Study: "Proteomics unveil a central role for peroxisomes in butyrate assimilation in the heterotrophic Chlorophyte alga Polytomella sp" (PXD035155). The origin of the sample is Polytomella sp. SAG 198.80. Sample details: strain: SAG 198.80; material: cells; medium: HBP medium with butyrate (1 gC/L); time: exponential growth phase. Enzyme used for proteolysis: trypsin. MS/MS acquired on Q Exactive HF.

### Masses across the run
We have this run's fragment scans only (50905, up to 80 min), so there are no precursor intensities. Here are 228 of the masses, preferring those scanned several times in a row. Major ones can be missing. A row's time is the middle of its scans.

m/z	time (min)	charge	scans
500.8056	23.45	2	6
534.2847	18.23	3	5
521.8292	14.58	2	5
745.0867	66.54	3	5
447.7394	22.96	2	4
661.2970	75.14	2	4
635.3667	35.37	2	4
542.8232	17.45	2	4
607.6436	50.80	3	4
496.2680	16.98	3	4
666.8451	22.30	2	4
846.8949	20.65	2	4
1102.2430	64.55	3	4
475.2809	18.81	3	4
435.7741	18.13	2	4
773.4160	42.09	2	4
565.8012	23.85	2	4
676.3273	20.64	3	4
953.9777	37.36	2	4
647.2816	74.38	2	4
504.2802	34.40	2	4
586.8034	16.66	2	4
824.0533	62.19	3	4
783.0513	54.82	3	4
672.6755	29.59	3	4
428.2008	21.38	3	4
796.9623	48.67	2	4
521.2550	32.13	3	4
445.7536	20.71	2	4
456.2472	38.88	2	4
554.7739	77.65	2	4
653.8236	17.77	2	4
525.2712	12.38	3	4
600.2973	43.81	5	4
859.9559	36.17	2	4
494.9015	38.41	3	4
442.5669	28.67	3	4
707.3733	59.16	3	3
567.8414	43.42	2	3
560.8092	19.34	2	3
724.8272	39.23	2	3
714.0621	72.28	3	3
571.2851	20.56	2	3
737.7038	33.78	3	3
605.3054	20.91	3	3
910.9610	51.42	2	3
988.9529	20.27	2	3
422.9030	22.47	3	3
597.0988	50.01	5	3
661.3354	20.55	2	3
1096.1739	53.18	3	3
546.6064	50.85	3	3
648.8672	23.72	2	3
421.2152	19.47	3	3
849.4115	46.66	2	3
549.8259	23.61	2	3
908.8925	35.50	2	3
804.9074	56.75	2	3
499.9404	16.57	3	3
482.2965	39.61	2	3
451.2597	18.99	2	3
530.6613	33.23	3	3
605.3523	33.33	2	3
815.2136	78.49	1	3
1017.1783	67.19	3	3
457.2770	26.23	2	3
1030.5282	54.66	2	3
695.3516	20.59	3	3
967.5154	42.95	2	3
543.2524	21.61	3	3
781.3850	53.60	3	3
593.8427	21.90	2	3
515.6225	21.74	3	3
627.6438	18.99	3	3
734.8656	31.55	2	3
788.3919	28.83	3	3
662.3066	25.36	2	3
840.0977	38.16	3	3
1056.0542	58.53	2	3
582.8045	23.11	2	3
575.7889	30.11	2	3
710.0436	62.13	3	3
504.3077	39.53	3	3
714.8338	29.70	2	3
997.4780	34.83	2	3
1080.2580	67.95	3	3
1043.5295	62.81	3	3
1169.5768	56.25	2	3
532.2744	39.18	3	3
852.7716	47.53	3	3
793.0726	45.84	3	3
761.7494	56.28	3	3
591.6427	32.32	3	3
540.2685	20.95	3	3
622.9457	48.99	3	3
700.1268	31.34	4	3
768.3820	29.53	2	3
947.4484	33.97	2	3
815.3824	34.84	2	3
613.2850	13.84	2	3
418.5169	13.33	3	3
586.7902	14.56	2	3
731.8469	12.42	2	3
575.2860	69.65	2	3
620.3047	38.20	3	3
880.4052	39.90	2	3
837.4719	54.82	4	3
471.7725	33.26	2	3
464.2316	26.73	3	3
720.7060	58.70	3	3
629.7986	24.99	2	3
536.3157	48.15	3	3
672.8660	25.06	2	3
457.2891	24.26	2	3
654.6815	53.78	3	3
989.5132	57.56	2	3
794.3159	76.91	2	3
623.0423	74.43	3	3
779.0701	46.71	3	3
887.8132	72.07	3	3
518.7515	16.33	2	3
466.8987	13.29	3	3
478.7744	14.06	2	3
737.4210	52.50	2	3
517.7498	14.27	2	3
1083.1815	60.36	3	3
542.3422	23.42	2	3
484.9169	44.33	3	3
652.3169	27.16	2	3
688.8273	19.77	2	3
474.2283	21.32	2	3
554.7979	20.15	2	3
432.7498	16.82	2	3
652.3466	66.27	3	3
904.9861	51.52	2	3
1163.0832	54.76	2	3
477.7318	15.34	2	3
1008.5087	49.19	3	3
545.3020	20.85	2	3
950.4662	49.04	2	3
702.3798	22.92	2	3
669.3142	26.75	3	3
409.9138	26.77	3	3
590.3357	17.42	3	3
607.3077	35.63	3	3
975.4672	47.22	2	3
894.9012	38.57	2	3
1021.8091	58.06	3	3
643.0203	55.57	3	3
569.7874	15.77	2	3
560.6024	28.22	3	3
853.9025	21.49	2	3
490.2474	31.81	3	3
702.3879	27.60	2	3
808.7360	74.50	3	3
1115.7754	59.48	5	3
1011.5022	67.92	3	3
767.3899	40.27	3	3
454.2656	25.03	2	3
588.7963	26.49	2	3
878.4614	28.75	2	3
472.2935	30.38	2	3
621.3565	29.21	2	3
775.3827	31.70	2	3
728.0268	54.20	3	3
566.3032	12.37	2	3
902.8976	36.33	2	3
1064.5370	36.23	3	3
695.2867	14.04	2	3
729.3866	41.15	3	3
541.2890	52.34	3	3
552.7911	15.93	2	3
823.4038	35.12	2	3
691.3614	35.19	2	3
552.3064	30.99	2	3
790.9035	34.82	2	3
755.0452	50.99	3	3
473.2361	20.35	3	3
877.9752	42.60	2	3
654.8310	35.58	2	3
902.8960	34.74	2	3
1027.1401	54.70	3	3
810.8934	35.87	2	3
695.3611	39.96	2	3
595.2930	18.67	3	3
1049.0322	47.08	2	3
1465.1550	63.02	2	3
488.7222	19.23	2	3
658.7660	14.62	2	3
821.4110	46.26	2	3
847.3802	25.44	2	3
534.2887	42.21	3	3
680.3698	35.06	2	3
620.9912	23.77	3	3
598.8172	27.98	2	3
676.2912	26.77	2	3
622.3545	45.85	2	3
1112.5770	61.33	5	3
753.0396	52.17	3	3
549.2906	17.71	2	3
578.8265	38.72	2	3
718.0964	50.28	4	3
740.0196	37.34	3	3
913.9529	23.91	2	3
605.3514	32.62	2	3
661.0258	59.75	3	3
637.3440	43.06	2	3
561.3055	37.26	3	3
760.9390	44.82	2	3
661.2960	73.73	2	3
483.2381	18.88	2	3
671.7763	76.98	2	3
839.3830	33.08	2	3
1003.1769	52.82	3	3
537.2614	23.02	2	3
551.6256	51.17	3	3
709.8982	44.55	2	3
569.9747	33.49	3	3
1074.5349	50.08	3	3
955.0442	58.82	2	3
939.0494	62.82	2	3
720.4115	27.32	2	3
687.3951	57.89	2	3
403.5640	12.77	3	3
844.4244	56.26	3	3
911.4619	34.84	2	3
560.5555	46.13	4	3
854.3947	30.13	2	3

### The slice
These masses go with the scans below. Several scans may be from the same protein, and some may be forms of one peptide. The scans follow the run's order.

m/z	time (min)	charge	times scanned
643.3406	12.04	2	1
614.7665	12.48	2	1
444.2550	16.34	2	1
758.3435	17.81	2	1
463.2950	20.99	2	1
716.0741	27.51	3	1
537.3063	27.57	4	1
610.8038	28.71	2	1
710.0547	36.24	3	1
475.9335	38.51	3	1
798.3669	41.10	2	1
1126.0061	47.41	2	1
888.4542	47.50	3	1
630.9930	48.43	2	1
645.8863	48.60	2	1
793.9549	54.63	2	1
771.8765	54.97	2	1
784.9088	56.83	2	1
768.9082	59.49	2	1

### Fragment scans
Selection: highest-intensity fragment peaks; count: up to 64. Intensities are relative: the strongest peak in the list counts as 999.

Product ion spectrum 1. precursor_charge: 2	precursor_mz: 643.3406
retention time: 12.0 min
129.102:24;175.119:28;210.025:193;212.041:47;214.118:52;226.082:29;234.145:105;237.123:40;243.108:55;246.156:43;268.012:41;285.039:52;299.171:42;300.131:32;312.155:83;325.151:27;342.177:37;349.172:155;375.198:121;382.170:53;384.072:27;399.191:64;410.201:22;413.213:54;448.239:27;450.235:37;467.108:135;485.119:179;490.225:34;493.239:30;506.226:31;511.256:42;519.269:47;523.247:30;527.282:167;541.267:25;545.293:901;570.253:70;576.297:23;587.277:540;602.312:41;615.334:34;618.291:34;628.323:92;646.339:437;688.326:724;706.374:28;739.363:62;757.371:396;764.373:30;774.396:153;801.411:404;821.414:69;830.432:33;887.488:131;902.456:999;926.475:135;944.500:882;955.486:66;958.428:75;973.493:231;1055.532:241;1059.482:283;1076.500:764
Fragment assignments:
m/z 129.102: y1-H2O
m/z 214.118: b2
m/z 234.145: y2
m/z 299.171: QGL internal
m/z 300.131: NQG internal
m/z 312.155: PVD internal
m/z 325.151: b3-NH3
m/z 342.177: b3
m/z 349.172: y3
m/z 382.170: b4-NH3
m/z 413.213: NQGL internal
m/z 448.239: y4
m/z 527.282: y5-H2O
m/z 545.293: y5
m/z 628.323: y6-H2O
m/z 646.339: y6
m/z 757.371: y7-NH3
m/z 774.396: y7
m/z 821.414: b8-NH3
m/z 887.488: y8
m/z 944.500: y9
m/z 1055.532: y10-NH3
Match: VNQGLQTPVDSK [confident]

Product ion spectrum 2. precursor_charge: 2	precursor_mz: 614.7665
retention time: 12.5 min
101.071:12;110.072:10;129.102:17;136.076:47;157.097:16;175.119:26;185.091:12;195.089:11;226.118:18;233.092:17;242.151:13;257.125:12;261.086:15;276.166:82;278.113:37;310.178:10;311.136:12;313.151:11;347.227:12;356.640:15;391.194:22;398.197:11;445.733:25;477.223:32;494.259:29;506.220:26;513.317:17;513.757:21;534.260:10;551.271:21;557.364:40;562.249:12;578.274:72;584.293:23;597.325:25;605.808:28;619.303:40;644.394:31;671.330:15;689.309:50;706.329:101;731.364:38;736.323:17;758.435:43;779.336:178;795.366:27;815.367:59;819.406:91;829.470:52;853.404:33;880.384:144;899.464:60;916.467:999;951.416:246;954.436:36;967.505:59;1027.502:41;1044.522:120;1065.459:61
Fragment assignments:
m/z 136.076: immonium Y
m/z 175.119: y1
m/z 261.086: b2-NH3
m/z 276.166: y2
m/z 278.113: b2
m/z 391.194: y3
m/z 506.220: y4
m/z 619.303: y5
m/z 779.336: y6
m/z 880.384: y7
m/z 951.416: y8
m/z 1065.459: y9
Match: YNATC[+57.0215]LDDTR [confident]

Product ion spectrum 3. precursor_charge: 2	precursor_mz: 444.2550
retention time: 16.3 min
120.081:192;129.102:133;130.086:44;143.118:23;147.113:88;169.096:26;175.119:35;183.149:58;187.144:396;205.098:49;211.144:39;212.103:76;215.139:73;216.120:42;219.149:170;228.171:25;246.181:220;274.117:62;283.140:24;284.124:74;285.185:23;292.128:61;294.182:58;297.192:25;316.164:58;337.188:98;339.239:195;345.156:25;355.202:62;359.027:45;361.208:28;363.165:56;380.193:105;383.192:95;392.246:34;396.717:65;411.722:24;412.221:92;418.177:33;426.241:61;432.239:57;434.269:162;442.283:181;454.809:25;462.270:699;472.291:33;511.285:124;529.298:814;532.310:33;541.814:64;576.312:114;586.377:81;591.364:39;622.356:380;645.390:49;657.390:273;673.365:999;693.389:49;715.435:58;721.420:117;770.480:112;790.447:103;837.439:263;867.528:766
Fragment assignments:
m/z 120.081: immonium F
m/z 129.102: y1-H2O
m/z 130.086: y1-NH3
m/z 147.113: y1
m/z 187.144: a2
m/z 215.139: b2
m/z 283.140: NPA internal
m/z 294.182: y2
m/z 316.164: PAF internal
m/z 337.188: y6 2+
m/z 380.193: PNPA internal
m/z 462.270: y4
m/z 576.312: y5
m/z 673.365: y6
Match: TIPNPAFK [confident]

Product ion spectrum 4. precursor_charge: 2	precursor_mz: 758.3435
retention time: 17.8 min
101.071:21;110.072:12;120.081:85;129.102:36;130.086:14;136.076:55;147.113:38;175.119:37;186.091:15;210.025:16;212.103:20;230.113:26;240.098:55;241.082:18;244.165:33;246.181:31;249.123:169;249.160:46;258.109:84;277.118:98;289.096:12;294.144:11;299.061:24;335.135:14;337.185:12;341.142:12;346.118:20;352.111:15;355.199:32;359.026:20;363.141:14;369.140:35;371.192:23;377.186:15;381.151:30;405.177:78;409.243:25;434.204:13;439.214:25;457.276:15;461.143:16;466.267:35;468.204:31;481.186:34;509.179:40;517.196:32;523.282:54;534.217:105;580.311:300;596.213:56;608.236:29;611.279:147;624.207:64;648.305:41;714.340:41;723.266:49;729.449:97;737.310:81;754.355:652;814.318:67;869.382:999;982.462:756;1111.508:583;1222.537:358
Fragment assignments:
m/z 101.071: immonium Q
m/z 120.081: immonium F
m/z 129.102: y1-H2O
m/z 130.086: y1-NH3
m/z 136.076: immonium Y
m/z 147.113: y1
m/z 230.113: EQ-CO internal
m/z 240.098: EQ-H2O internal
m/z 246.181: y2
m/z 249.123: a2
m/z 258.109: EQ internal
m/z 277.118: b2
m/z 289.096: C[+71.0371]GG internal
m/z 335.135: GGGY internal
m/z 346.118: C[+71.0371]GGG internal
m/z 371.192: QEI internal
m/z 377.186: a3
m/z 405.177: b3
m/z 409.243: y3
m/z 466.267: y4
m/z 517.196: b4-NH3
m/z 523.282: y5
m/z 534.217: b4
m/z 580.311: y6
m/z 611.279: y11-H2O 2+
m/z 754.355: y7
m/z 869.382: y8
m/z 982.462: y9
m/z 1111.508: y10
m/z 1222.537: y11-NH3
Match: FEQEIDC[+71.0371]GGGYVK [probable]

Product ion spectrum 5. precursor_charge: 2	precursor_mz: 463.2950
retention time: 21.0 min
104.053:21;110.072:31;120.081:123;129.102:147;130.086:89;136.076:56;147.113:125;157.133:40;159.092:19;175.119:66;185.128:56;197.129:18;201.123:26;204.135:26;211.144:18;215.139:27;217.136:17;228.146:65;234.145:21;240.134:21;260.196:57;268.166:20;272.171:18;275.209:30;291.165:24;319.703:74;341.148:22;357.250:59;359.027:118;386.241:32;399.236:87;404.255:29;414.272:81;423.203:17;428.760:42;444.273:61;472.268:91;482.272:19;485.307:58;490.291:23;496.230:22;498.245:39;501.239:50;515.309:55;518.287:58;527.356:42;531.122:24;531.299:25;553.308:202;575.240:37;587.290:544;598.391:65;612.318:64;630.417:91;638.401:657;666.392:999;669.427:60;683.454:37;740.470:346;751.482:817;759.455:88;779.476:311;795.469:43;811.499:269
Fragment assignments:
m/z 129.102: y1-H2O
m/z 130.086: y1-NH3
m/z 147.113: y1
m/z 215.139: a2
m/z 260.196: y2
m/z 268.166: LPG internal
m/z 399.236: b3
m/z 414.272: y4
m/z 527.356: y5
m/z 638.401: a6
m/z 666.392: b6
m/z 683.454: y6
m/z 751.482: a7
m/z 779.476: b7
Match: [+42.0106]-SLRLPGLK [confident]

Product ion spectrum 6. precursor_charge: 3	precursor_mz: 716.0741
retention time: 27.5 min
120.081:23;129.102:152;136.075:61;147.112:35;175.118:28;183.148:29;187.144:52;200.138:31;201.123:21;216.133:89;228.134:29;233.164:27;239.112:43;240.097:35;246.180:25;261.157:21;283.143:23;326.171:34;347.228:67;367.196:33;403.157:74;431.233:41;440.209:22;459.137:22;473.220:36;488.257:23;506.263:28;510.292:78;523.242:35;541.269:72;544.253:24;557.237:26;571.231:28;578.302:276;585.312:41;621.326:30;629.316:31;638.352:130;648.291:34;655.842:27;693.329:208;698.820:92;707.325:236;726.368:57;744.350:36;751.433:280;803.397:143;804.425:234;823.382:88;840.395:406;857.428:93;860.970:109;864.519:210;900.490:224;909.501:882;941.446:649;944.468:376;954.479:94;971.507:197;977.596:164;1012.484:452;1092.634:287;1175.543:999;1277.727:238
Fragment assignments:
m/z 129.102: y1-H2O
m/z 136.075: immonium Y
m/z 147.112: y1
m/z 201.123: b2
m/z 246.180: y2
m/z 326.171: PID internal
m/z 347.228: y3
m/z 510.292: y4
m/z 585.312: b11 2+
m/z 621.326: y5-NH3
m/z 638.352: y5
m/z 751.433: y6
m/z 804.425: y14 2+
m/z 860.970: y15 2+
m/z 864.519: y7
m/z 900.490: b16 2+
m/z 909.501: y16 2+
m/z 977.596: y8
m/z 1092.634: y9
m/z 1277.727: y11
Match: LSKPIDNTGKDLIIQYTVK [confident]

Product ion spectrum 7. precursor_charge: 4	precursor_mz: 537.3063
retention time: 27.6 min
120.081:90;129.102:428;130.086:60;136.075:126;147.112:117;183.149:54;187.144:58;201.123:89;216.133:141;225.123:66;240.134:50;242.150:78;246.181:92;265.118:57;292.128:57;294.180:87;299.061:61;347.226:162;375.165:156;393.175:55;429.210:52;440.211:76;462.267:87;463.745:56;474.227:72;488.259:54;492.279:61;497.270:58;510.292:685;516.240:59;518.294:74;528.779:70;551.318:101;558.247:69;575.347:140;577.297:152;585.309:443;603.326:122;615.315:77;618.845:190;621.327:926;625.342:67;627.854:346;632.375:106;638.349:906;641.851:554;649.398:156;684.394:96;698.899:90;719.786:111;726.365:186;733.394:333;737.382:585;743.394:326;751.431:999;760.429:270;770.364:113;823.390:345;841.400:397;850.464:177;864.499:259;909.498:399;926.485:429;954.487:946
Same neutral mass as scan 6, at another charge and at about the same time. Shared peaks include that scan's b11 2+, y1, y2, y3, y4, y5, y6 and y16 2+.
Fragment assignments:
m/z 129.102: y1-H2O
m/z 130.086: y1-NH3
m/z 136.075: immonium Y
m/z 147.112: y1
m/z 201.123: b2
m/z 216.133: SK internal
m/z 242.150: IQ internal
m/z 246.181: y2
m/z 265.118: YT internal
m/z 292.128: QY internal
m/z 347.226: y3
m/z 375.165: QYT-H2O internal
m/z 393.175: QYT internal
m/z 440.211: PIDN internal
m/z 463.745: b9 2+
m/z 492.279: y4-H2O
m/z 510.292: y4
m/z 518.294: IIQY internal
m/z 585.309: b11 2+
m/z 621.327: y5-NH3
m/z 638.349: y5
m/z 641.851: b12 2+
m/z 751.431: y6
m/z 909.498: y16 2+
m/z 926.485: b9
Match: LSKPIDNTGKDLIIQYTVK [confident]

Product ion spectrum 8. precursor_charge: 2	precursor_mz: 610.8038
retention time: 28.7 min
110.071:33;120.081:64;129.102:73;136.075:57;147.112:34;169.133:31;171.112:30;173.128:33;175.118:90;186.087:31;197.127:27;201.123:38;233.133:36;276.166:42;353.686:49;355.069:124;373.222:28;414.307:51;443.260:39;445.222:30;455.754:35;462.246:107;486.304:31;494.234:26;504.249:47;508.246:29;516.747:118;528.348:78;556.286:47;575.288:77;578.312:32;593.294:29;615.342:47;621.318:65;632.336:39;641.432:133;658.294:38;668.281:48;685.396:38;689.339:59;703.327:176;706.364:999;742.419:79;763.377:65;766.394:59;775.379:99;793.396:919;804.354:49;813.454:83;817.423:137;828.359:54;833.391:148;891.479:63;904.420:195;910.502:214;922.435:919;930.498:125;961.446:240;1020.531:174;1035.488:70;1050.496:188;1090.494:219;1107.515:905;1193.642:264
Fragment assignments:
m/z 120.081: immonium F
m/z 171.112: b2
m/z 175.118: y1
m/z 186.087: GQ internal
m/z 276.166: y2
m/z 353.686: y5 2+
m/z 445.222: y3-NH3
m/z 462.246: y3
m/z 516.747: y8-H2O 2+
m/z 689.339: y5-NH3
m/z 706.364: y5
m/z 775.379: y6-H2O
m/z 793.396: y6
m/z 904.420: y7-H2O
m/z 922.435: y7
m/z 1050.496: y8
m/z 1090.494: y9-NH3
m/z 1107.515: y9
Match: LGQESPFWTR [confident]

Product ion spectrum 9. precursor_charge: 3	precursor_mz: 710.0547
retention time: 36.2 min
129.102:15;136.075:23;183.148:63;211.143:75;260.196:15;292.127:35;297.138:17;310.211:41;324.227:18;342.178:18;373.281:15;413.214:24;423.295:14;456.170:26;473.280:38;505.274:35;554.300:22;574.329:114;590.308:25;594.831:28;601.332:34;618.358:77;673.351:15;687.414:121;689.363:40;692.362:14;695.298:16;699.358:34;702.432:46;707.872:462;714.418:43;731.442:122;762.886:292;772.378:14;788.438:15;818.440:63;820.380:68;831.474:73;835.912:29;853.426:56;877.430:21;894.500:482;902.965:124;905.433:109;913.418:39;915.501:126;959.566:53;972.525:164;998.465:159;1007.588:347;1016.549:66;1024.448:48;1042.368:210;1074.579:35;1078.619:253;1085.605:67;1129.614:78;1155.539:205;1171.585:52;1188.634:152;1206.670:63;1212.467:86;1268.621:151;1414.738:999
Fragment assignments:
m/z 129.102: y1-H2O
m/z 136.075: immonium Y
m/z 183.148: a2
m/z 211.143: b2
m/z 260.196: y2
m/z 292.127: YQ internal
m/z 310.211: PIV internal
m/z 324.227: b3
m/z 373.281: y3
m/z 423.295: b4
m/z 456.170: PEND internal
m/z 594.831: y10 2+
m/z 601.332: PIVYQ internal
m/z 699.358: y12-NH3 2+
m/z 702.432: y6
m/z 707.872: y12 2+
m/z 714.418: b6
m/z 762.886: y13-H2O 2+
m/z 831.474: y7
m/z 853.426: y14 2+
m/z 902.965: y15 2+
m/z 959.566: y8
m/z 1188.634: y10
m/z 1414.738: y12
Match: LPIVYQPENDKESLELIK [confident]

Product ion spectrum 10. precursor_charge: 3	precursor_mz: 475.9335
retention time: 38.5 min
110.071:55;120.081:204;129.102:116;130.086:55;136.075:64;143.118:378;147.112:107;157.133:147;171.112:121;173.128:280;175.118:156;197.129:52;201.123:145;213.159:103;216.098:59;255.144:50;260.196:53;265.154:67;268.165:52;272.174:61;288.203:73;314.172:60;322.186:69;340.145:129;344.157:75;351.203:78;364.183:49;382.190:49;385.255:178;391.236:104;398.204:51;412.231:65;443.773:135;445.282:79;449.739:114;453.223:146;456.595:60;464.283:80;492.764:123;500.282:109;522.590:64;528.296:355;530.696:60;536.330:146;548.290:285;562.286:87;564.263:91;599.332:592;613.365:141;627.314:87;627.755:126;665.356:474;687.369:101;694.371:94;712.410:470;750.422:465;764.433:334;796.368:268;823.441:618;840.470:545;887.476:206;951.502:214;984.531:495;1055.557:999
Fragment assignments:
m/z 110.071: immonium H
m/z 129.102: y1-H2O
m/z 130.086: y1-NH3
m/z 143.118: a2
m/z 147.112: y1
m/z 171.112: b2
m/z 173.128: SL-CO internal
m/z 201.123: SL internal
m/z 216.098: SQ internal
m/z 260.196: y2
m/z 322.186: IAH internal
m/z 340.145: AHM internal
m/z 344.157: SQQ internal
m/z 382.190: HML internal
m/z 391.236: y3
m/z 412.231: y7-NH3 2+
m/z 453.223: IAHM internal
m/z 528.296: y4
m/z 599.332: y5
m/z 712.410: y6
m/z 823.441: y7-NH3
m/z 840.470: y7
m/z 951.502: y8-NH3
m/z 1055.557: y9
Match: AVSLSQQIAHMLK [confident]

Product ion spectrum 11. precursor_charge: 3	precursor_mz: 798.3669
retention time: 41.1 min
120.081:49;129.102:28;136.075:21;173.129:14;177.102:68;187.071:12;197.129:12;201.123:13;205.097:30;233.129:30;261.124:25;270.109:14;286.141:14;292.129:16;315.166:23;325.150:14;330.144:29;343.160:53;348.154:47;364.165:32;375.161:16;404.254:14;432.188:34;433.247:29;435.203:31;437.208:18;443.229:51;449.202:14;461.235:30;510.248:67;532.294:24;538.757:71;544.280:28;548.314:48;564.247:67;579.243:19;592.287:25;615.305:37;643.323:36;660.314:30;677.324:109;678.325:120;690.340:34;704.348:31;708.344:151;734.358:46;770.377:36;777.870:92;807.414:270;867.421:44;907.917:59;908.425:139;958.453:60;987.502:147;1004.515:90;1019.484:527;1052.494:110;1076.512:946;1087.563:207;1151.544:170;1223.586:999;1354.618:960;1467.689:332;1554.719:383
Fragment assignments:
m/z 120.081: immonium F
m/z 136.075: immonium Y
m/z 173.129: SI-CO internal
m/z 177.102: a2
m/z 187.071: GE internal
m/z 201.123: SI internal
m/z 205.097: b2
m/z 233.129: PY-CO internal
m/z 261.124: PY internal
m/z 270.109: GPD internal
m/z 292.129: b3
m/z 330.144: PYS-H2O internal
m/z 348.154: PYS internal
m/z 404.254: y3
m/z 449.202: TPYS internal
m/z 461.235: PYSI internal
m/z 510.248: y9 2+
m/z 538.757: y10 2+
m/z 548.314: y5
m/z 579.243: b6
m/z 690.340: y6-H2O
m/z 708.344: y6
m/z 734.358: y13 2+
m/z 777.870: y14 2+
m/z 807.414: y7
m/z 907.917: y16 2+
m/z 958.453: y17 2+
m/z 1019.484: y9
m/z 1076.512: y10
m/z 1223.586: y11
m/z 1354.618: y12
m/z 1467.689: y13
m/z 1554.719: y14
Match: GFSGETPYSIMFGPDVC[+57.0215]GSTKR [confident]

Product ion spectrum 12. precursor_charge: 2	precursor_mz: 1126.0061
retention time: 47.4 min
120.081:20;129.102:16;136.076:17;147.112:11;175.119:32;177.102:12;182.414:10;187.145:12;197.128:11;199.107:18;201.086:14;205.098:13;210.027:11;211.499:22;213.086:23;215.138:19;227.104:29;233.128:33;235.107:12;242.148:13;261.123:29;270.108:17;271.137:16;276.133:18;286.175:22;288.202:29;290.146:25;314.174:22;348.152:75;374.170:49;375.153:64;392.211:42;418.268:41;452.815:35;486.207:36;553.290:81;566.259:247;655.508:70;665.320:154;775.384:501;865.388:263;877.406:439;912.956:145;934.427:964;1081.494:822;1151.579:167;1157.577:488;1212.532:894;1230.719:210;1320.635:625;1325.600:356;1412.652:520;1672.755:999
Against scan 11, this peptide measures about 142.08 Da lighter. Shared peaks include scan 11's b2. Moved by the same mass: scan 11's y6 to 566.259 (y5 here), y7 to 665.320 (y6 here), y9 to 877.406 (y8 here), y10 to 934.427 (y9 here), y11 to 1081.494 (y10 here).
Fragment assignments:
m/z 120.081: immonium F
m/z 129.102: y1-H2O
m/z 136.076: immonium Y
m/z 147.112: y1
m/z 177.102: a2
m/z 199.107: TP internal
m/z 205.098: b2
m/z 213.086: PD internal
m/z 233.128: PY-CO internal
m/z 235.107: FS internal
m/z 261.123: PY internal
m/z 270.108: GPD internal
m/z 348.152: PYS internal
m/z 392.211: y4
m/z 566.259: y5
m/z 665.320: y6
m/z 877.406: y8
m/z 934.427: y9
m/z 1081.494: y10
m/z 1212.532: y11
m/z 1412.652: y13
m/z 1672.755: y15
Match: GFSGETPYSIMFGPDVC[+71.0371]GSTK [probable]

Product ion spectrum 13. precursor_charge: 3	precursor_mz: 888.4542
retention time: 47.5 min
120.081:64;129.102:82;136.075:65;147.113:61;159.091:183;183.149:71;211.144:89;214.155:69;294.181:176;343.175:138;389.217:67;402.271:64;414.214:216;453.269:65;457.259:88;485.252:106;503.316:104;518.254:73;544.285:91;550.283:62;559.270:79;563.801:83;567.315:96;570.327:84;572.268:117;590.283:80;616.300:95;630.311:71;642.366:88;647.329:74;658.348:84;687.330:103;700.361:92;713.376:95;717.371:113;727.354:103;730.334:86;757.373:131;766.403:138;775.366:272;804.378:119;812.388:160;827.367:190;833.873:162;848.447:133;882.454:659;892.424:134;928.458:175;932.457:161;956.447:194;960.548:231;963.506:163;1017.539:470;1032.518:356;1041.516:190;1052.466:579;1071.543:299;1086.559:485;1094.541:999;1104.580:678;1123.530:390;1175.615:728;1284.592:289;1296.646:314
Fragment assignments:
m/z 120.081: immonium F
m/z 129.102: a2
m/z 136.075: immonium Y
m/z 147.113: y1
m/z 159.091: immonium W
m/z 294.181: y2
m/z 343.175: b3
m/z 389.217: YKP internal
m/z 414.214: b4
m/z 453.269: PLIE internal
m/z 485.252: b5
m/z 567.315: PLIEN internal
m/z 687.330: PDPTIY internal
m/z 882.454: parent-NH3 3+
m/z 1032.518: y17-NH3 2+
m/z 1094.541: y9
Match: GVWAAPLIENPEYKPDPTIYNFK as its M+1 isotope [unlikely]; or GVWAAPLIEN[+0.9840]PEYKPDPTIYNFK [unlikely]; or GVWAAPLIENPEYKPDPTIYN[+0.9840]FK [unlikely]

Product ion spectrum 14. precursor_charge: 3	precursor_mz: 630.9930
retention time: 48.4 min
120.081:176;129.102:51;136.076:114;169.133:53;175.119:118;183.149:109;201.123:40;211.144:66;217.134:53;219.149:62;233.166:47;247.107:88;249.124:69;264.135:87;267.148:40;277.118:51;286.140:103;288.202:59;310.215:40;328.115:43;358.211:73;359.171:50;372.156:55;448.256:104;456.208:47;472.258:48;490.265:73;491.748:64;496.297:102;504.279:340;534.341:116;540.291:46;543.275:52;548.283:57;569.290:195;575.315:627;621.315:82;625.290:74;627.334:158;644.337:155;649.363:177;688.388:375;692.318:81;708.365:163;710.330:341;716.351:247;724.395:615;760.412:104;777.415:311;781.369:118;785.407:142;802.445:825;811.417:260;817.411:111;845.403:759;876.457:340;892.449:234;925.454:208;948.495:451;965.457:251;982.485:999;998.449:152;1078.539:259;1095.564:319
Fragment assignments:
m/z 120.081: immonium F
m/z 136.076: immonium Y
m/z 175.119: y1
m/z 264.135: a2
m/z 288.202: y2
m/z 358.211: PIF internal
m/z 372.156: b3-NH3
m/z 491.748: y9 2+
m/z 496.297: y4
m/z 548.283: y10 2+
m/z 627.334: y5
m/z 724.395: y6
m/z 811.417: y7
m/z 892.449: b7-NH3
m/z 925.454: y8
m/z 948.495: b8-H2O
m/z 965.457: y9-NH3
m/z 982.485: y9
m/z 1078.539: y10-NH3
m/z 1095.564: y10
Match: QYPIFFIGNSPMAHLR [confident]

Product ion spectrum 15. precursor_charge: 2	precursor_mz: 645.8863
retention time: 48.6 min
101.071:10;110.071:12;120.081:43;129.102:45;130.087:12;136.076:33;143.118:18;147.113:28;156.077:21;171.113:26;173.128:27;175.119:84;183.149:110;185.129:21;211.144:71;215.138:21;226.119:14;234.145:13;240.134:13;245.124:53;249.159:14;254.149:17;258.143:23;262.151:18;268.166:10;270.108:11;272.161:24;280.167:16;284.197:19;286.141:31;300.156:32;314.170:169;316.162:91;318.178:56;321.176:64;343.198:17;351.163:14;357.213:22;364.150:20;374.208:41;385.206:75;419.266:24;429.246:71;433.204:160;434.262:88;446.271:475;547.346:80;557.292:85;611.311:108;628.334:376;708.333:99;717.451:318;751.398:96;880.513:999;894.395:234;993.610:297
Fragment assignments:
m/z 129.102: y1-H2O
m/z 130.087: y1-NH3
m/z 136.076: immonium Y
m/z 147.113: y1
m/z 173.128: a2
m/z 234.145: y2
m/z 280.167: b3-H2O
m/z 284.197: AVI internal
m/z 321.176: y3
m/z 374.208: PLY internal
m/z 434.262: y4
m/z 547.346: y5
m/z 717.451: y7
m/z 880.513: y8
Match: LSPLYAVILSSK [confident]

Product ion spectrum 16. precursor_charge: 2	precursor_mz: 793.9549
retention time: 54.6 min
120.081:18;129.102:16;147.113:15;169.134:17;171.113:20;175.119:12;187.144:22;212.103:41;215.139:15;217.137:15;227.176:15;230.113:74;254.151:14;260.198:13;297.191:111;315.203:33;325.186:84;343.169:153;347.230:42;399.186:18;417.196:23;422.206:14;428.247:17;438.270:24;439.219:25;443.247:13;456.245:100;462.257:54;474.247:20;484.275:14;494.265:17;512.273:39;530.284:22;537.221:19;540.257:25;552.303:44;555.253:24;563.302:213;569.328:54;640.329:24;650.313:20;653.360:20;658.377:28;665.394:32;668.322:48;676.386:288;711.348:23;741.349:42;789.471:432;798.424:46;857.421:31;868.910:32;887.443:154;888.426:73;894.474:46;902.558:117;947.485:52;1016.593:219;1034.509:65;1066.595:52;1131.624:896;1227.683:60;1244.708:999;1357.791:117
Fragment assignments:
m/z 129.102: y1-H2O
m/z 147.113: y1
m/z 187.144: TI-CO internal
m/z 212.103: b3-H2O
m/z 215.139: TI internal
m/z 227.176: IL internal
m/z 230.113: b3
m/z 260.198: y2
m/z 325.186: b4-H2O
m/z 347.230: y3
m/z 417.196: LTDS internal
m/z 438.270: b5-H2O
m/z 443.247: TILD internal
m/z 456.245: ILDN internal
m/z 462.257: y4
m/z 563.302: y5
m/z 658.377: y6-H2O
m/z 668.322: b7-NH3
m/z 676.386: y6
m/z 789.471: y7
m/z 902.558: y8
m/z 1016.593: y9
m/z 1131.624: y10
m/z 1227.683: y11-NH3
m/z 1244.708: y11
m/z 1357.791: y12
Match: AGTILDNILLTDSIK [confident]

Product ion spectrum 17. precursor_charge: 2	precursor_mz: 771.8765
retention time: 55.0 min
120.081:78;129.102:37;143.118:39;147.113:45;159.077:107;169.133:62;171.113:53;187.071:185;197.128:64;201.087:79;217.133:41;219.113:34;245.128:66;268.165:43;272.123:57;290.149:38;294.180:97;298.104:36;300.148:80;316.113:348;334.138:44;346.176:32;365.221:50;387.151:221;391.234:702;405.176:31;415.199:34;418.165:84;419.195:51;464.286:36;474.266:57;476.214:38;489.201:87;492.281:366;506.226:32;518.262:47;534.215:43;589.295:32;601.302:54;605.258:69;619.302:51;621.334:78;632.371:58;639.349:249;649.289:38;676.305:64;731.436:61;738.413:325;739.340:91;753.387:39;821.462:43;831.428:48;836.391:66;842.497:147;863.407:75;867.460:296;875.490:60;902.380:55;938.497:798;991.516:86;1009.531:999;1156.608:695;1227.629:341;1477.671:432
Fragment assignments:
m/z 120.081: immonium F
m/z 129.102: y1-H2O
m/z 147.113: y1
m/z 159.077: a2
m/z 187.071: b2
m/z 201.087: AE internal
m/z 217.133: PF-CO internal
m/z 219.113: AF internal
m/z 245.128: PF internal
m/z 272.123: AEA internal
m/z 290.149: AFA internal
m/z 294.180: y2
m/z 298.104: b3-H2O
m/z 316.113: b3
m/z 346.176: FTP internal
m/z 387.151: b4
m/z 391.234: y3
m/z 419.195: AEAF internal
m/z 474.266: y4-H2O
m/z 492.281: y4
m/z 506.226: a5
m/z 534.215: b5
m/z 605.258: b6
m/z 621.334: y5-H2O
m/z 639.349: y5
m/z 738.413: y6
m/z 867.460: y7
m/z 938.497: y8
m/z 991.516: y9-H2O
m/z 1009.531: y9
m/z 1156.608: y10
m/z 1227.629: y11
Match: DAEAFAAEVFTPFK [confident]

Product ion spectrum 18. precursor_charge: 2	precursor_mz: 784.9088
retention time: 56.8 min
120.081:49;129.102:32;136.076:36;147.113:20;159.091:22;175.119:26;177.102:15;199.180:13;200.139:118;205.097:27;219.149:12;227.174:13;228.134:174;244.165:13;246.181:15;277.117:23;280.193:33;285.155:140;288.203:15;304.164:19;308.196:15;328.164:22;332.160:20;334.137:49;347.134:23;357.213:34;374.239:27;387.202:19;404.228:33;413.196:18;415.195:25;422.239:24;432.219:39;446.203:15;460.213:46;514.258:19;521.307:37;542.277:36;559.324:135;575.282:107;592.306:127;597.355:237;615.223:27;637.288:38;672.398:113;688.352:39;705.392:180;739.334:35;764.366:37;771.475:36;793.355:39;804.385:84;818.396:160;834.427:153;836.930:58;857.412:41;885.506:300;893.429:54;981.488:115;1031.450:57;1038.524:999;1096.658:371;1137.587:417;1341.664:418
Fragment assignments:
m/z 120.081: immonium F
m/z 129.102: y1-H2O
m/z 147.113: y1
m/z 159.091: immonium W
m/z 177.102: GF-CO internal
m/z 200.139: a2
m/z 205.097: GF internal
m/z 228.134: b2
m/z 246.181: y2
m/z 277.117: FE internal
m/z 285.155: b3
m/z 304.164: GFV internal
m/z 332.160: LW[+31.9898] internal
m/z 334.137: GFE internal
m/z 347.134: W[+31.9898]Q internal
m/z 357.213: y3-NH3
m/z 374.239: y3
m/z 404.228: a4
m/z 415.195: b4-NH3
m/z 432.219: b4
m/z 446.203: W[+31.9898]QV internal
m/z 514.258: b5-NH3
m/z 575.282: y4-NH3
m/z 592.306: y4
m/z 705.392: y5
m/z 834.427: y6
m/z 1038.524: y8
m/z 1137.587: y9
Match: NLGFVGFELW[+31.9898]QVK [probable]

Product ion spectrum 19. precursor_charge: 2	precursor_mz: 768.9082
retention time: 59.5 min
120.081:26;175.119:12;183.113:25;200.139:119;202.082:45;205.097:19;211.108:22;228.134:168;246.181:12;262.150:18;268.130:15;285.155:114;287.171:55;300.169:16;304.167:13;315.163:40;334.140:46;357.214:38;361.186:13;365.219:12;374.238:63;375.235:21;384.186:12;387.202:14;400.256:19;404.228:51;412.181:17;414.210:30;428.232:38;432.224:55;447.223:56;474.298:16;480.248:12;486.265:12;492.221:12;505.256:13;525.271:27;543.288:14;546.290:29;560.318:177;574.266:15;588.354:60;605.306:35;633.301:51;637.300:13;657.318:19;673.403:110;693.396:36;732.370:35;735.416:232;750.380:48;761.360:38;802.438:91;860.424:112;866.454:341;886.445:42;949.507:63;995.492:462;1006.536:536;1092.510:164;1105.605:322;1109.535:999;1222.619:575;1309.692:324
Compared with scan 18, this peptide measures about 32.00 Da lighter. Recurring here: that scan's b2, b3, b4, y2 and y3. Moved by the same mass: that scan's y4 to 560.318, y5 to 673.403, y6 to 802.438, y8 to 1006.536, y9 to 1105.605.
Fragment assignments:
m/z 120.081: immonium F
m/z 200.139: a2
m/z 211.108: b2-NH3
m/z 228.134: b2
m/z 246.181: y2
m/z 268.130: b3-NH3
m/z 285.155: b3
m/z 304.167: GFV internal
m/z 334.140: GFE internal
m/z 357.214: y3-NH3
m/z 361.186: GFVG internal
m/z 374.238: y3
m/z 404.228: a4
m/z 414.210: b4-H2O
m/z 432.224: b4
m/z 447.223: GFEL internal
m/z 543.288: y4-NH3
m/z 560.318: y4
m/z 673.403: y5
m/z 802.438: y6
m/z 949.507: y7
m/z 1006.536: y8
m/z 1105.605: y9
m/z 1309.692: y11
Match: NLGFVGFELWQVK [probable]

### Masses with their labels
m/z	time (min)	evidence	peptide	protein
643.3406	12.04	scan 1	VNQGLQTPVDSK	Calreticulin (A0A7S0YGD2)
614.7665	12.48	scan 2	YNATC[+57.0215]LDDTR	CAF17 C-terminal domain-containing protein (A0A7S0V6Q6)
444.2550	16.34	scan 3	TIPNPAFK	Calreticulin (A0A7S0YGD2)
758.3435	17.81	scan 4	FEQEIDC[+71.0371]GGGYVK	Calreticulin (A0A7S0YGD2)
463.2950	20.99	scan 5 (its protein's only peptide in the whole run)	[+42.0106]-SLRLPGLK	Uncharacterized protein (A0A7S0URV6) (rests on one peptide)
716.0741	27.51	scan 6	LSKPIDNTGKDLIIQYTVK	Calreticulin (A0A7S0YGD2)
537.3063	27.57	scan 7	LSKPIDNTGKDLIIQYTVK	Calreticulin (A0A7S0YGD2)
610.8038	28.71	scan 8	LGQESPFWTR	Cytokinin riboside 5'-monophosphate phosphoribohydrolase (A0A7S0Y9S3)
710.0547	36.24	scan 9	LPIVYQPENDKESLELIK	Ribosomal protein L46 N-terminal domain-containing protein (A0A7S0YE10)
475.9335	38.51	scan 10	AVSLSQQIAHMLK	Cytokinin riboside 5'-monophosphate phosphoribohydrolase (A0A7S0Y9S3)
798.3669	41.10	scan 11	GFSGETPYSIMFGPDVC[+57.0215]GSTKR	Calreticulin (A0A7S0YGD2)
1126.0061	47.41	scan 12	GFSGETPYSIMFGPDVC[+71.0371]GSTK	Calreticulin (A0A7S0YGD2)
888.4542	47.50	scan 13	GVWAAPLIENPEYKPDPTIYNFK as its M+1 isotope (only a guess)	Calreticulin (A0A7S0YGD2), if the peptide is right
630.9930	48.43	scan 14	QYPIFFIGNSPMAHLR	Ribosomal protein L46 N-terminal domain-containing protein (A0A7S0YE10)
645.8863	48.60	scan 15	LSPLYAVILSSK	CAF17 C-terminal domain-containing protein (A0A7S0V6Q6)
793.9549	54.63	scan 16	AGTILDNILLTDSIK	Calreticulin (A0A7S0YGD2)
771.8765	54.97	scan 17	DAEAFAAEVFTPFK	Calreticulin (A0A7S0YGD2)
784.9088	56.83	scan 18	NLGFVGFELW[+31.9898]QVK	Calreticulin (A0A7S0YGD2)
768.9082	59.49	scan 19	NLGFVGFELWQVK	Calreticulin (A0A7S0YGD2)

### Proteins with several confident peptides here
- Scans 1, 3, 4, 6, 7, 11, 12, 16, 17, 18 and 19: 9 peptides of Calreticulin (PPAR00522_LOCUS11289, A0A7S0YGD2, Polytomella parva). These scans cover residues 59-70, 78-109, 121-142, 279-286 and 310-351 of its 400 residues. Scan 13 may belong here too.
- Scans 2 and 15: 2 peptides of CAF17 C-terminal domain-containing protein (PPAR00522_LOCUS13783, A0A7S0V6Q6, Polytomella parva). These scans cover residues 29-38 and 70-81 of its 349 residues.
- Scans 8 and 10: 2 peptides of Cytokinin riboside 5'-monophosphate phosphoribohydrolase (PPAR00522_LOCUS1084, A0A7S0Y9S3, Polytomella parva). These scans cover residues 112-134 of its 361 residues.
- Scans 9 and 14: 2 peptides of Ribosomal protein L46 N-terminal domain-containing protein (PPAR00522_LOCUS7739, A0A7S0YE10, Polytomella parva). These scans cover residues 46-63 and 164-179 of its 237 residues.